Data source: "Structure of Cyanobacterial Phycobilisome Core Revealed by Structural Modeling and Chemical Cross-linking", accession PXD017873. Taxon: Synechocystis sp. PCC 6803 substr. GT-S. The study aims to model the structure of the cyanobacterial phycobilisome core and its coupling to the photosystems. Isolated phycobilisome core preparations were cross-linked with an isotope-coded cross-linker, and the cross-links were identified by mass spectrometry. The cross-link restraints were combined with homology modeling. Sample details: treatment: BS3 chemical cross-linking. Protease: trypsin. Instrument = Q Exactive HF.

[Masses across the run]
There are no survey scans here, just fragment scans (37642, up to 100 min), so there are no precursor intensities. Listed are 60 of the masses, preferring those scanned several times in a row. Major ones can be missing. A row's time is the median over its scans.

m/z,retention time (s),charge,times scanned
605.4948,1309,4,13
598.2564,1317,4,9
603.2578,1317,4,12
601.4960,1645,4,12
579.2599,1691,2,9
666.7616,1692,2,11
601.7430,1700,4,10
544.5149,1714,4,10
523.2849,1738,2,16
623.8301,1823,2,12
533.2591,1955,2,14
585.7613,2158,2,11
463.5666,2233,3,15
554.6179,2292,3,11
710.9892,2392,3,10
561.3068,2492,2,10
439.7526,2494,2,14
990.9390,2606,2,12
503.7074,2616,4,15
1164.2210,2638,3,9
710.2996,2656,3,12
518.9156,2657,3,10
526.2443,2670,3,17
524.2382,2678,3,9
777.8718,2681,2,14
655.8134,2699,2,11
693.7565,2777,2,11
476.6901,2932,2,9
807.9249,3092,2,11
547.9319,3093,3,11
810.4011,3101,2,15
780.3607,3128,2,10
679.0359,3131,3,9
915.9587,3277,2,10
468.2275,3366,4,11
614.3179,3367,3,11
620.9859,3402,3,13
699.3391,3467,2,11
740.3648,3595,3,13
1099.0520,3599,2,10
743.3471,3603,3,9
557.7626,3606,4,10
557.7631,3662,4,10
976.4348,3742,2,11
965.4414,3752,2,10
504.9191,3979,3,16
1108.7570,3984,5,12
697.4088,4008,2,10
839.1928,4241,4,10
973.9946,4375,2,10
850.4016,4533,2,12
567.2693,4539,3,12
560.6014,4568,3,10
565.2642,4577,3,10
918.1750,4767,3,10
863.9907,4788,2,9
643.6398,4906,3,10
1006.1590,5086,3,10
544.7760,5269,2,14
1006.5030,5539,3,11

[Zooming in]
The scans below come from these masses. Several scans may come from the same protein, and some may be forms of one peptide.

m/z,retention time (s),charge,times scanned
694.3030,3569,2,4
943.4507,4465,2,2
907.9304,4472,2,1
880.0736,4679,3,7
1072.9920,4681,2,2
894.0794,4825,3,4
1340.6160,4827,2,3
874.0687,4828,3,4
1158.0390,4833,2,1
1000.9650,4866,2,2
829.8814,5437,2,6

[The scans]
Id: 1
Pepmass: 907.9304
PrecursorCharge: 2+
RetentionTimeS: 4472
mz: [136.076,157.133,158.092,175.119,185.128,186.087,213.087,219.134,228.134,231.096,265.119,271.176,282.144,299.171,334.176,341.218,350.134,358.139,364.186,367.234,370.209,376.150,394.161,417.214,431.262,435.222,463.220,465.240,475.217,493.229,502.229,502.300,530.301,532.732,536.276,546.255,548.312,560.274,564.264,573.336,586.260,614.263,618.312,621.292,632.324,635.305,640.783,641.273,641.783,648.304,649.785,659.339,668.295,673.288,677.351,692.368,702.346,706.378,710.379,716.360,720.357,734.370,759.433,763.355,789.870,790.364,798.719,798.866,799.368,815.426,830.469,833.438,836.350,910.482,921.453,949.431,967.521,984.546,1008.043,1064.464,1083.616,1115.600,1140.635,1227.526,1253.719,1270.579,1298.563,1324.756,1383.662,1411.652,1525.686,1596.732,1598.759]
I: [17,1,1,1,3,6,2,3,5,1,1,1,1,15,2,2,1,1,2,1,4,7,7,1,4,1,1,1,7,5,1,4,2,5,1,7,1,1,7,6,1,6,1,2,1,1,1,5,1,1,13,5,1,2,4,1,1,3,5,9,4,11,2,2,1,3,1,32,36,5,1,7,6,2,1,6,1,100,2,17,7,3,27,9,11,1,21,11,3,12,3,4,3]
Fragment matches:
  219.134 y2 +LS
  586.260 b5
  673.288 b6 +S
  836.350 b7 +Y
  949.431 b8 +L
  475.217 b8++
  1064.464 b9 +D
  532.732 b9++
  1227.526 b10 +Y
  614.263 b10++
  1298.563 b11 +A
  649.785 b11++
  1411.652 b12 +I
  1525.686 b13 +N
  763.355 b13++
  1596.732 b14 +A
  798.866 b14++
  734.370 y7-NH3
  640.783 b11-H2O++
  641.273 b11-NH3++
  789.870 b14-H2O++
  790.364 b14-NH3++
  299.171 int(AIN)
  350.134 int(DYA)
  364.186 int(SYL)
  370.209 int(AINA)
  463.220 int(LDYA)
  136.076 imm(Y)
  799.368 b14++ isotope
Sequence: RDEANSYLDYAINALS - 99%

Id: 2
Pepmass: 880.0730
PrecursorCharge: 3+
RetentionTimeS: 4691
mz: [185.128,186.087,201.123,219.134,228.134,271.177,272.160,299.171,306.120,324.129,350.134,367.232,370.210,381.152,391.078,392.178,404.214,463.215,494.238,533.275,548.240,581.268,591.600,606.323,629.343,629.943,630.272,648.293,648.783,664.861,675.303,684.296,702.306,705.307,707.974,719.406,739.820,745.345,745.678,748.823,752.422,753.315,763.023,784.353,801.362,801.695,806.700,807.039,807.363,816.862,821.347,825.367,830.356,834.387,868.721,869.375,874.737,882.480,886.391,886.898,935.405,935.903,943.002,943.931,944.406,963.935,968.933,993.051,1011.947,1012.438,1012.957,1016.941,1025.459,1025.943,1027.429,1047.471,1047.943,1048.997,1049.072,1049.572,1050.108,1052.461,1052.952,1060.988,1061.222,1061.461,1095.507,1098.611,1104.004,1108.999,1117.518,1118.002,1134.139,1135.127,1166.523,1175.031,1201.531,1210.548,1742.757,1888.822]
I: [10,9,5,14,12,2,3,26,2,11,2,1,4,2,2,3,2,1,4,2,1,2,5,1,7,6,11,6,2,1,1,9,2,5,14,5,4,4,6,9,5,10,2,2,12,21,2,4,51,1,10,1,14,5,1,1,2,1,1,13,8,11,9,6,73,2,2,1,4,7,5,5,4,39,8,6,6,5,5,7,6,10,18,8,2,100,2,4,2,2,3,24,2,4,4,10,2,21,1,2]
Compared with scan 1, the neutral mass is about 823.35 Da heavier. Recurring here: scan 1's y2. Moved by the same mass, divided by the ion's charge: that scan's b8++ to 886.898 (b17++ here), b9++ to 944.406 (b18++ here), b10++ to 1025.943 (b19++ here), b11++ to 1061.461 (b20++ here), b13++ to 1175.031 (b22++ here).
Fragment matches:
  219.134 y2 +LS
  404.214 y4 +NA
  324.129 b3 +AN(deam)H
  381.152 b4 +G
  494.238 b5 +L
  581.268 b6 +S
  753.315 b8 +GD
  548.240 b11++ +ARD
  648.293 b13++ +EA
  705.307 b14++ +N
  748.823 b15++ +S
  830.356 b16++ +Y
  886.898 b17++ +L
  944.406 b18++ +D
  1025.943 b19++ +Y
  1061.461 b20++ +A
  1118.002 b21++ +I
  1175.031 b22++ +N
  1210.548 b23++ +A
  201.123 y2-H2O
  272.160 y3-H2O
  306.120 b3-H2O
  739.820 b15-H2O++
  821.347 b16-H2O++
  935.405 b18-H2O++
  935.903 b18-NH3++
  1016.941 b19-H2O++
  1052.461 b20-H2O++
  1052.952 b20-NH3++
  1108.999 b21-H2O++
  1166.523 b22-NH3++
  1201.531 b23-H2O++
  185.128 int(AI)
  186.087 int(AN)
  228.134 int(IN)
  299.171 int(AIN)
  350.134 int(DYA)
  370.210 int(AINA)
Sequence: AN(deam)HGLSGDARDEANSYLDYAINALS - 90%

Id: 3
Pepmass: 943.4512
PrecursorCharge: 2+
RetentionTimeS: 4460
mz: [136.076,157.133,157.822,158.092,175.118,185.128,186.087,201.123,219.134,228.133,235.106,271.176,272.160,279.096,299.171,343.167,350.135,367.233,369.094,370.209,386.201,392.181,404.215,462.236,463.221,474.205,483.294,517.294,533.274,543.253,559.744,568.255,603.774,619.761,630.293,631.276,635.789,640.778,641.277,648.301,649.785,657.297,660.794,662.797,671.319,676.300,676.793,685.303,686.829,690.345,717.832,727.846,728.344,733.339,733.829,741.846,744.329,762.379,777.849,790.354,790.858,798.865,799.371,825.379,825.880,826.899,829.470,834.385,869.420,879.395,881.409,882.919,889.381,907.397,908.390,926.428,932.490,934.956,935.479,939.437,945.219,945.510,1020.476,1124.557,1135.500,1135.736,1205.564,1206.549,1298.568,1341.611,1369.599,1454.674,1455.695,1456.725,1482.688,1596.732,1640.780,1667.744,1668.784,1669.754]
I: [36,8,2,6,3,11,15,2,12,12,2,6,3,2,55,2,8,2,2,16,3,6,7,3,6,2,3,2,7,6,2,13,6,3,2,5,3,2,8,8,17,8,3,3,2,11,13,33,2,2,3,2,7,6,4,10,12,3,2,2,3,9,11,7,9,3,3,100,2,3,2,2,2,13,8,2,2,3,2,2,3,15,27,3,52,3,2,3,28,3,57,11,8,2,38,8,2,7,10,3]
Compared with scan 1, this peptide measures about 71.04 Da heavier. Shared peaks include scan 1's y2. Shifted by that mass: scan 1's b5 to 657.297 (b6 here), b6 to 744.329 (b7 here), b7 to 907.397 (b8 here), b8 to 1020.476 (b9 here), b9 to 1135.500 (b10 here).
Fragment matches:
  219.134 y2 +LS
  404.215 y4 +NA
  517.294 y5 +I
  343.167 b3 +ARD
  543.253 b5 +EA
  657.297 b6 +N
  744.329 b7 +S
  907.397 b8 +Y
  1020.476 b9 +L
  1135.500 b10 +D
  568.255 b10++
  1298.568 b11 +Y
  649.785 b11++
  1369.599 b12 +A
  685.303 b12++
  1482.688 b13 +I
  741.846 b13++
  1596.732 b14 +N
  798.865 b14++
  834.385 b15++ +A
  201.123 y2-H2O
  272.160 y3-H2O
  386.201 y4-H2O
  1124.557 y10-H2O
  889.381 b8-H2O
  559.744 b10-NH3++
  640.778 b11-H2O++
  641.277 b11-NH3++
  676.300 b12-H2O++
  676.793 b12-NH3++
  733.339 b13-NH3++
  790.354 b14-NH3++
  825.379 b15-H2O++
  825.880 b15-NH3++
  879.395 a8
  1341.611 a12
  157.133 int(AI-CO)
  158.092 int(AN-CO)
  185.128 int(AI)
  186.087 int(AN)
  228.133 int(IN)
  235.106 int(YA)
  279.096 int(DY)
  299.171 int(AIN)
  350.135 int(DYA)
  370.209 int(AINA)
  392.181 int(YLD)
  462.236 int(YAIN)
  463.221 int(LDYA)
  136.076 imm(Y)
  790.858 b14-NH3++ isotope
  799.371 b14++ isotope
Sequence: ARDEANSYLDYAINALS - 99%

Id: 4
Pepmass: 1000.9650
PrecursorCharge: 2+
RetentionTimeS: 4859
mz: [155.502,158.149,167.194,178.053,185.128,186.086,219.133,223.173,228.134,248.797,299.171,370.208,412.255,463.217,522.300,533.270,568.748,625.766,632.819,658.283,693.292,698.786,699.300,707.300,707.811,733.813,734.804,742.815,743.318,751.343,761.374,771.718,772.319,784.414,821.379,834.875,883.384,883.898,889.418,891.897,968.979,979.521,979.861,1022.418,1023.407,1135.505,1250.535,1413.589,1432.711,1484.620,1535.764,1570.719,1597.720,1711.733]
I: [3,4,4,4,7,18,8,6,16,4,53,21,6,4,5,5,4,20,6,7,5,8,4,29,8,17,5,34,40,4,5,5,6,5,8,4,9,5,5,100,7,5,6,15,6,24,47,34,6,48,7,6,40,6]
Relative to scan 3, the neutral mass is about 115.03 Da heavier. Shared peaks include scan 3's y2. Shifted by that mass: that scan's b5 to 658.283 (b6 here), b6 to 772.319 (b7 here), b8 to 1022.418 (b9 here), b9 to 1135.505 (b10 here), b10 to 1250.535 (b11 here).
Fragment matches:
  219.133 y2 +LS
  979.521 y9
  658.283 b6
  772.319 b7 +N
  1022.418 b9 +SY
  1135.505 b10 +L
  1250.535 b11 +D
  625.766 b11++
  1413.589 b12 +Y
  707.300 b12++
  1484.620 b13 +A
  742.815 b13++
  1597.720 b14 +I
  1711.733 b15 +N
  891.897 b16++ +A
  698.786 b12-NH3++
  733.813 b13-H2O++
  883.384 b16-NH3++
  185.128 int(AI)
  186.086 int(AN)
  228.134 int(IN)
  299.171 int(AIN)
  370.208 int(AINA)
  412.255 int(INAL)
  463.217 int(LDYA)
  743.318 b13++ isotope
Sequence: DARDEANSYLDYAINALS - 99%

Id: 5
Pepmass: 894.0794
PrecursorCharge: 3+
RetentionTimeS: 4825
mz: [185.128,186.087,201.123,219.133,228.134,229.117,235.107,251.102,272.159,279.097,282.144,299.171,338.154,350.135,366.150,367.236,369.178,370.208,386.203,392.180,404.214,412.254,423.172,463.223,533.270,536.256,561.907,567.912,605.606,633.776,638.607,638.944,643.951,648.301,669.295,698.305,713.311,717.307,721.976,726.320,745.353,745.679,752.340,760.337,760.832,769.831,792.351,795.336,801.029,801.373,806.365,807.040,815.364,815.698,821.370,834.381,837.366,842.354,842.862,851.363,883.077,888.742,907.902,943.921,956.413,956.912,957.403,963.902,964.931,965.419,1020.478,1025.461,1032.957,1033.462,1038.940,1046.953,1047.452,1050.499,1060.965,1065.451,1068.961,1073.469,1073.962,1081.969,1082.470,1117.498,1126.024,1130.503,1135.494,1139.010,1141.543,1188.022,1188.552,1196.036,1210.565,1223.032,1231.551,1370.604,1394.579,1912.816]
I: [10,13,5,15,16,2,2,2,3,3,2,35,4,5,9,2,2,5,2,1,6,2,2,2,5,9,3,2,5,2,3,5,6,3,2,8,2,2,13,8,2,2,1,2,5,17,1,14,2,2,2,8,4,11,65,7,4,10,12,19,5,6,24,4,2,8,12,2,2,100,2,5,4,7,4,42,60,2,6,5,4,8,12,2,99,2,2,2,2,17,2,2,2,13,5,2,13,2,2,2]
Fragment matches:
  219.133 y2 +LS
  404.214 y4 +NA
  366.150 b3 +(carb)-ANH
  423.172 b4 +G
  536.256 b5 +L
  795.336 b8 +SGD
  633.776 b12++
  669.295 b13++ +A
  726.320 b14++ +N
  769.831 b15++ +S
  851.363 b16++ +Y
  907.902 b17++ +L
  965.419 b18++ +D
  1046.953 b19++ +Y
  1082.470 b20++ +A
  1139.010 b21++ +I
  1196.036 b22++ +N
  1231.551 b23++ +A
  201.123 y2-H2O
  272.159 y3-H2O
  386.203 y4-H2O
  717.307 b14-H2O++
  760.832 b15-H2O++
  842.354 b16-H2O++
  1912.816 b18-NH3
  956.413 b18-H2O++
  956.912 b18-NH3++
  1073.469 b20-H2O++
  1073.962 b20-NH3++
  1130.503 b21-NH3++
  1223.032 b23-NH3++
  338.154 a3
  185.128 int(AI)
  186.087 int(AN)
  228.134 int(IN)
  229.117 int(LD)
  235.107 int(YA)
  251.102 int(SY)
  279.097 int(DY)
  299.171 int(AIN)
  350.135 int(DYA)
  370.208 int(AINA)
  392.180 int(YLD)
  412.254 int(INAL)
  842.862 b16-H2O++ isotope
  1047.452 b19++ isotope
Sequence: (carb)-ANHGLSGDARDEANSYLDYAINALS - 30% / none of these - 70%

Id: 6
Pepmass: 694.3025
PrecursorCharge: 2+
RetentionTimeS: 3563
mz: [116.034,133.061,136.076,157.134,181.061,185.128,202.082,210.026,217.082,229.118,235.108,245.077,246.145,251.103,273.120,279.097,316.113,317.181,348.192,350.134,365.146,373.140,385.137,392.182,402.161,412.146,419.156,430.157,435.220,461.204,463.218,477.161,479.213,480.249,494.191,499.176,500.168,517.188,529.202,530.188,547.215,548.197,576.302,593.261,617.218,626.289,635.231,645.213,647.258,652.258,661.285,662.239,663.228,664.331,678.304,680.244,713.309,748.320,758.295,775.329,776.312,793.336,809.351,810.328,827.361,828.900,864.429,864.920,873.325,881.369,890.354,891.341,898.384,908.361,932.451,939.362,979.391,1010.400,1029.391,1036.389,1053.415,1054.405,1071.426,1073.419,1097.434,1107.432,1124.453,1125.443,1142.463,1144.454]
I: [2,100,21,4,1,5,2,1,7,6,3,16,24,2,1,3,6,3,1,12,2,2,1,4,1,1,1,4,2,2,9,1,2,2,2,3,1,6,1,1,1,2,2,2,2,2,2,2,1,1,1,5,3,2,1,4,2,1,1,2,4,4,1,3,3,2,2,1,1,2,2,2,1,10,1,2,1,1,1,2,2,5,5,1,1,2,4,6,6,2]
Fragment matches:
  133.061 y1 +N
  246.145 y2 +I
  317.181 y3 +A
  480.249 y4 +Y
  245.077 b2 +DE
  316.113 b3 +A
  430.157 b4 +N
  517.188 b5 +S
  793.336 b7 +YL
  908.361 b8 +D
  1071.426 b9 +Y
  1142.463 b10 +A
  116.034 y1-NH3
  229.118 y2-NH3
  463.218 y4-NH3
  412.146 b4-H2O
  499.176 b5-H2O
  662.239 b6-H2O
  663.228 b6-NH3
  775.329 b7-H2O
  776.312 b7-NH3
  890.354 b8-H2O
  891.341 b8-NH3
  1053.415 b9-H2O
  1054.405 b9-NH3
  1124.453 b10-H2O
  1125.443 b10-NH3
  217.082 a2
  402.161 a4
  157.134 int(AI-CO)
  185.128 int(AI)
  202.082 int(NS)
  235.108 int(YA)
  251.103 int(SY)
  273.120 int(ANS)
  279.097 int(DY)
  348.192 int(YAI)
  350.134 int(DYA)
  365.146 int(NSY)
  392.182 int(YLD)
  479.213 int(SYLD)
  136.076 imm(Y)
Sequence: DEANSYLDYAIN - 99%

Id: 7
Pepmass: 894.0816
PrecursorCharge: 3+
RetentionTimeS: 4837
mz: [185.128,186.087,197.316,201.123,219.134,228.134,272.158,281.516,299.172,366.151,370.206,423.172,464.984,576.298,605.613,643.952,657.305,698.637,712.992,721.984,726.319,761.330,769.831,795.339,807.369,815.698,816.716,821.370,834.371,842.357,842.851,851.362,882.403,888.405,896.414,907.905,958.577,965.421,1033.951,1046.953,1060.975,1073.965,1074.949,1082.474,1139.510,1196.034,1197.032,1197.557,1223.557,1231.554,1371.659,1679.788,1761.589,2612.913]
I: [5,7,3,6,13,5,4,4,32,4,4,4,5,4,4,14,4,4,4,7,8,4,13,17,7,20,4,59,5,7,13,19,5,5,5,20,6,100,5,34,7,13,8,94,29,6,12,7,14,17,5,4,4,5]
Fragment matches:
  219.134 y2 +LS
  366.151 b3 +(carb)-ANH
  423.172 b4 +G
  795.339 b8
  726.319 b14++
  769.831 b15++ +S
  851.362 b16++ +Y
  907.905 b17++ +L
  965.421 b18++ +D
  1046.953 b19++ +Y
  1082.474 b20++ +A
  1196.034 b22++ +IN
  1231.554 b23++ +A
  201.123 y2-H2O
  272.158 y3-H2O
  842.357 b16-H2O++
  842.851 b16-NH3++
  1073.965 b20-NH3++
  888.405 prec-NH3+++
  185.128 int(AI)
  186.087 int(AN)
  228.134 int(IN)
  299.172 int(AIN)
  370.206 int(AINA)
Sequence: (carb)-ANHGLSGDARDEANSYLDYAINALS - 40% / none of these - 60%

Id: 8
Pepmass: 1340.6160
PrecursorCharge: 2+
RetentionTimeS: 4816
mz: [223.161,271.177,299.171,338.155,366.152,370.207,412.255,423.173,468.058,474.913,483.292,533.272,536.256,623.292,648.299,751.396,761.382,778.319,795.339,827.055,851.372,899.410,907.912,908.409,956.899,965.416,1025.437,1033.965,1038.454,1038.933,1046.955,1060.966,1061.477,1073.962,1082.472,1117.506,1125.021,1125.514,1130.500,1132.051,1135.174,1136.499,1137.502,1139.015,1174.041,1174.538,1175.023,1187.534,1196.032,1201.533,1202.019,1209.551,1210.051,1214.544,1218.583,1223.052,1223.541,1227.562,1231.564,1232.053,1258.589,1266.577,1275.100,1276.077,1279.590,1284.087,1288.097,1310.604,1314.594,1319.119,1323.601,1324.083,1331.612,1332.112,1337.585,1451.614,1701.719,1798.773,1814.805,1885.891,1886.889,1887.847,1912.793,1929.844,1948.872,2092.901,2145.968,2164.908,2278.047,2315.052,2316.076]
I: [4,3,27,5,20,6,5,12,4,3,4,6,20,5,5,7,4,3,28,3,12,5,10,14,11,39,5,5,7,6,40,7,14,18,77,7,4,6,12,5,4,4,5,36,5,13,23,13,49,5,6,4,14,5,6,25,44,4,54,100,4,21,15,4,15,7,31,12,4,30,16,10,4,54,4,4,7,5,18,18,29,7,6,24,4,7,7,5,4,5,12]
Compared with scan 2, this peptide measures about 42.02 Da heavier. Shifted by that mass: that scan's b3 to 366.152, b4 to 423.173, b5 to 536.256, b6 to 623.292, b8 to 795.339.
Fragment matches:
  751.396 y7
  1885.891 y17
  2315.052 y22
  366.152 b3 +(carb)-ANH
  423.173 b4 +G
  536.256 b5 +L
  623.292 b6 +S
  795.339 b8 +GD
  1137.502 b11 +ARD
  1337.585 b13 +EA
  1451.614 b14 +N
  1701.719 b16 +SY
  851.372 b16++
  1814.805 b17 +L
  907.912 b17++
  1929.844 b18 +D
  965.416 b18++
  2092.901 b19 +Y
  1046.955 b19++
  1082.472 b20++ +A
  1139.015 b21++ +I
  1196.032 b22++ +N
  1231.564 b23++ +A
  1288.097 b24++ +L
  778.319 b8-NH3
  1912.793 b18-NH3
  956.899 b18-NH3++
  1038.454 b19-NH3++
  1073.962 b20-NH3++
  1130.500 b21-NH3++
  1187.534 b22-NH3++
  1223.052 b23-NH3++
  1279.590 b24-NH3++
  338.155 a3
  1331.612 prec-H2O++
  1332.112 prec-NH3++
  299.171 int(AIN)
  370.207 int(AINA)
  412.255 int(INAL)
  908.409 b17++ isotope
  1886.889 y17 isotope
Sequence: (carb)-ANHGLSGDARDEANSYLDYAINALS - 65% / none of these - 35%

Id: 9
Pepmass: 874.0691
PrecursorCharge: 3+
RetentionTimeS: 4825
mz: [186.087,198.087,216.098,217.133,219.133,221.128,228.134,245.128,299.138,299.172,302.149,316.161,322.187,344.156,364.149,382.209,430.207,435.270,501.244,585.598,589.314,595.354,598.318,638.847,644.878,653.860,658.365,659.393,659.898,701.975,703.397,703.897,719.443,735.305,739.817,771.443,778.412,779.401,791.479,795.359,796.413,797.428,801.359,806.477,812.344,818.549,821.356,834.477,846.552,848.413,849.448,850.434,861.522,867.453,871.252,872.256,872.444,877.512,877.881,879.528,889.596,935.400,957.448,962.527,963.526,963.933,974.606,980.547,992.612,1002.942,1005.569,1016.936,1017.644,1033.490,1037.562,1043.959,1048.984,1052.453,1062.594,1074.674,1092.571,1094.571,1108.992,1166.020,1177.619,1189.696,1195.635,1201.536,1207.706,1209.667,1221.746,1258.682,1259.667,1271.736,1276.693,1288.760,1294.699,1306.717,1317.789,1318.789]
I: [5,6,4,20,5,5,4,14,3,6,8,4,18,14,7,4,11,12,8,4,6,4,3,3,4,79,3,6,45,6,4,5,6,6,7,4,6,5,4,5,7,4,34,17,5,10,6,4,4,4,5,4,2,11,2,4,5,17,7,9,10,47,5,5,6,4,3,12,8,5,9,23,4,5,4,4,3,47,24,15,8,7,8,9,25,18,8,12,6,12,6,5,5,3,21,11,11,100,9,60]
Fragment matches: nothing assigned
Sequence: unknown

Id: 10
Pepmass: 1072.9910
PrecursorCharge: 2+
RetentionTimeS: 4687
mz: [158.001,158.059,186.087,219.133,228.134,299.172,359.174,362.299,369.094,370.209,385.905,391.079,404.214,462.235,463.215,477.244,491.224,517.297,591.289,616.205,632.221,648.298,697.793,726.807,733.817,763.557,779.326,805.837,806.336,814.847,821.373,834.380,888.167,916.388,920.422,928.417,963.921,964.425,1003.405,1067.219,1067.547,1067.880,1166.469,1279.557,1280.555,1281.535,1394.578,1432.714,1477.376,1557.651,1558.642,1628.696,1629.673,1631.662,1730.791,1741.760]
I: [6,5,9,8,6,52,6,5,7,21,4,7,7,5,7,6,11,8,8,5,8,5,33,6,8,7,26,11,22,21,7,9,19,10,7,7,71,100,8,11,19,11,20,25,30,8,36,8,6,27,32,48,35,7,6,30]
Against scan 4, this peptide measures about 144.05 Da heavier. Shared peaks include that scan's y2. Moved by the same mass, divided by the ion's charge: scan 4's b7 to 916.388 (b9 here), b9 to 1166.469 (b11 here), b10 to 1279.557 (b12 here), b11 to 1394.578 (b13 here), b11++ to 697.793 (b13++ here).
Fragment matches:
  219.133 y2 +LS
  404.214 y4 +NA
  517.297 y5 +I
  916.388 b9
  1003.405 b10 +S
  1166.469 b11 +Y
  1279.557 b12 +L
  1394.578 b13 +D
  697.793 b13++
  1557.651 b14 +Y
  779.326 b14++
  1628.696 b15 +A
  814.847 b15++
  1741.760 b16 +I
  928.417 b17++ +N
  963.921 b18++ +A
  805.837 b15-H2O++
  806.336 b15-NH3++
  186.087 int(AN)
  228.134 int(IN)
  299.172 int(AIN)
  370.209 int(AINA)
  462.235 int(YAIN)
  463.215 int(LDYA)
  964.425 b18++ isotope
  1280.555 b12 isotope
  1558.642 b14 isotope
Sequence: SGDARDEANSYLDYAINALS - 99%

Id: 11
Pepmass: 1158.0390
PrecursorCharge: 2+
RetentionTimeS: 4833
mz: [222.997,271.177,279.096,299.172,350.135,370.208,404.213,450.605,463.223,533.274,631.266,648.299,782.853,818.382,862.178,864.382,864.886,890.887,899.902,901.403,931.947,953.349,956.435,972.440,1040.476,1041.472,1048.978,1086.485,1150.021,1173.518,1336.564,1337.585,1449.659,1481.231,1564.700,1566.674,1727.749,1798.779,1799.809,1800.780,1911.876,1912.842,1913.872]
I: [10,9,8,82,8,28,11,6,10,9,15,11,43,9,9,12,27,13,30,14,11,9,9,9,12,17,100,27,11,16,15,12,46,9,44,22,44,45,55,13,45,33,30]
Relative to scan 10, the neutral mass is about 170.10 Da heavier. The peaks in common include that scan's y4. Moved by the same mass: that scan's b9 to 1086.485 (b11 here), b10 to 1173.518 (b12 here), b11 to 1336.564 (b13 here), b12 to 1449.659 (b14 here), b13 to 1564.700 (b15 here).
Fragment matches:
  404.213 y4
  901.403 b9
  972.440 b10 +A
  1086.485 b11 +N
  1173.518 b12 +S
  1336.564 b13 +Y
  1449.659 b14 +L
  1564.700 b15 +D
  782.853 b15++
  1727.749 b16 +Y
  864.382 b16++
  1798.779 b17 +A
  899.902 b17++
  1911.876 b18 +I
  956.435 b18++
  1048.978 b20++ +NA
  890.887 b17-H2O++
  1040.476 b20-NH3++
  279.096 int(DY)
  299.172 int(AIN)
  350.135 int(DYA)
  370.208 int(AINA)
  463.223 int(LDYA)
Sequence: GLSGDARDEANSYLDYAINALS - 99%

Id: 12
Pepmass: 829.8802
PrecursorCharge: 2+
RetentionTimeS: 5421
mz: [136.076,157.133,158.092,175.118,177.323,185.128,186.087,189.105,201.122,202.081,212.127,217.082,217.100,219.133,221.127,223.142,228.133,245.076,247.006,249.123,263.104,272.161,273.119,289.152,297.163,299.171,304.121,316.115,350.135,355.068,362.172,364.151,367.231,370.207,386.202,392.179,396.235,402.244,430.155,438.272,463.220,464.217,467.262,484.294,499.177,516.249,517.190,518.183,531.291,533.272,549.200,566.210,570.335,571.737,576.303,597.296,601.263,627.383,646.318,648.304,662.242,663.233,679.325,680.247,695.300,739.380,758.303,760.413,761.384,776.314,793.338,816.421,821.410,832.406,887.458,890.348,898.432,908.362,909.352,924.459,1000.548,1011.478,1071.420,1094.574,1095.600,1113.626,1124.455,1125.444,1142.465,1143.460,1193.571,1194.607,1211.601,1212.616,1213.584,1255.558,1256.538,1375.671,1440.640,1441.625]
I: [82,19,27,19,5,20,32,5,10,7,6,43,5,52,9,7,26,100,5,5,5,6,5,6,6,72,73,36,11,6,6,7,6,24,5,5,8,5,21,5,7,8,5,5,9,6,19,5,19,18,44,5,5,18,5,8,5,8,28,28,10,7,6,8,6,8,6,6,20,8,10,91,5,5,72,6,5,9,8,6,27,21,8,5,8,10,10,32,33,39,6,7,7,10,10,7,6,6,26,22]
Compared with scan 1, this peptide measures about 156.10 Da lighter. The peaks in common include scan 1's y2. Shifted by that mass: that scan's b5 to 430.155 (b4 here), b6 to 517.190 (b5 here), b7 to 680.247 (b6 here), b8 to 793.338 (b7 here), b9 to 908.362 (b8 here).
Fragment matches:
  219.133 y2 +LS
  245.076 b2 +DE
  316.115 b3 +A
  430.155 b4 +N
  517.190 b5 +S
  680.247 b6 +Y
  793.338 b7 +L
  908.362 b8 +D
  1071.420 b9 +Y
  1142.465 b10 +A
  1255.558 b11 +I
  1440.640 b13 +NA
  201.122 y2-H2O
  272.161 y3-H2O
  386.202 y4-H2O
  1211.601 y11-H2O
  499.177 b5-H2O
  662.242 b6-H2O
  663.233 b6-NH3
  776.314 b7-NH3
  890.348 b8-H2O
  1124.455 b10-H2O
  1125.444 b10-NH3
  217.082 a2
  273.119 int(ANS)
  299.171 int(AIN)
  350.135 int(DYA)
  370.207 int(AINA)
  392.179 int(YLD)
  463.220 int(LDYA)
  136.076 imm(Y)
  1143.460 b10 isotope
Sequence: DEANSYLDYAINALS - 99%

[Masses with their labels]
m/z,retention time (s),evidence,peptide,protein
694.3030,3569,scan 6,DEANSYLDYAIN,cpcA
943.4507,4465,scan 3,ARDEANSYLDYAINALS,cpcA
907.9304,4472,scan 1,RDEANSYLDYAINALS,cpcA
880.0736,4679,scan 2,AN(deam)HGLSGDARDEANSYLDYAINALS,cpcA
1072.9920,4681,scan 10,SGDARDEANSYLDYAINALS,cpcA
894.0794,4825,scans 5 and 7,(carb)-ANHGLSGDARDEANSYLDYAINALS (only a guess),"cpcA, if the peptide is right"
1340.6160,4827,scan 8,(carb)-ANHGLSGDARDEANSYLDYAINALS (uncertain),"cpcA, if the peptide is right"
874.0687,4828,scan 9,unknown,-
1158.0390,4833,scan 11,GLSGDARDEANSYLDYAINALS,cpcA
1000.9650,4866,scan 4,DARDEANSYLDYAINALS,cpcA
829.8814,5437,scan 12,DEANSYLDYAINALS,cpcA

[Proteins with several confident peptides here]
- Scans 1, 2, 3, 4, 6, 10, 11 and 12: 8 peptides of C-phycocyanin alpha subunit (cpcA, Q54715). These scans cover residues 138-162 of its 162 residues. Scans 5, 7 and 8 may belong here too.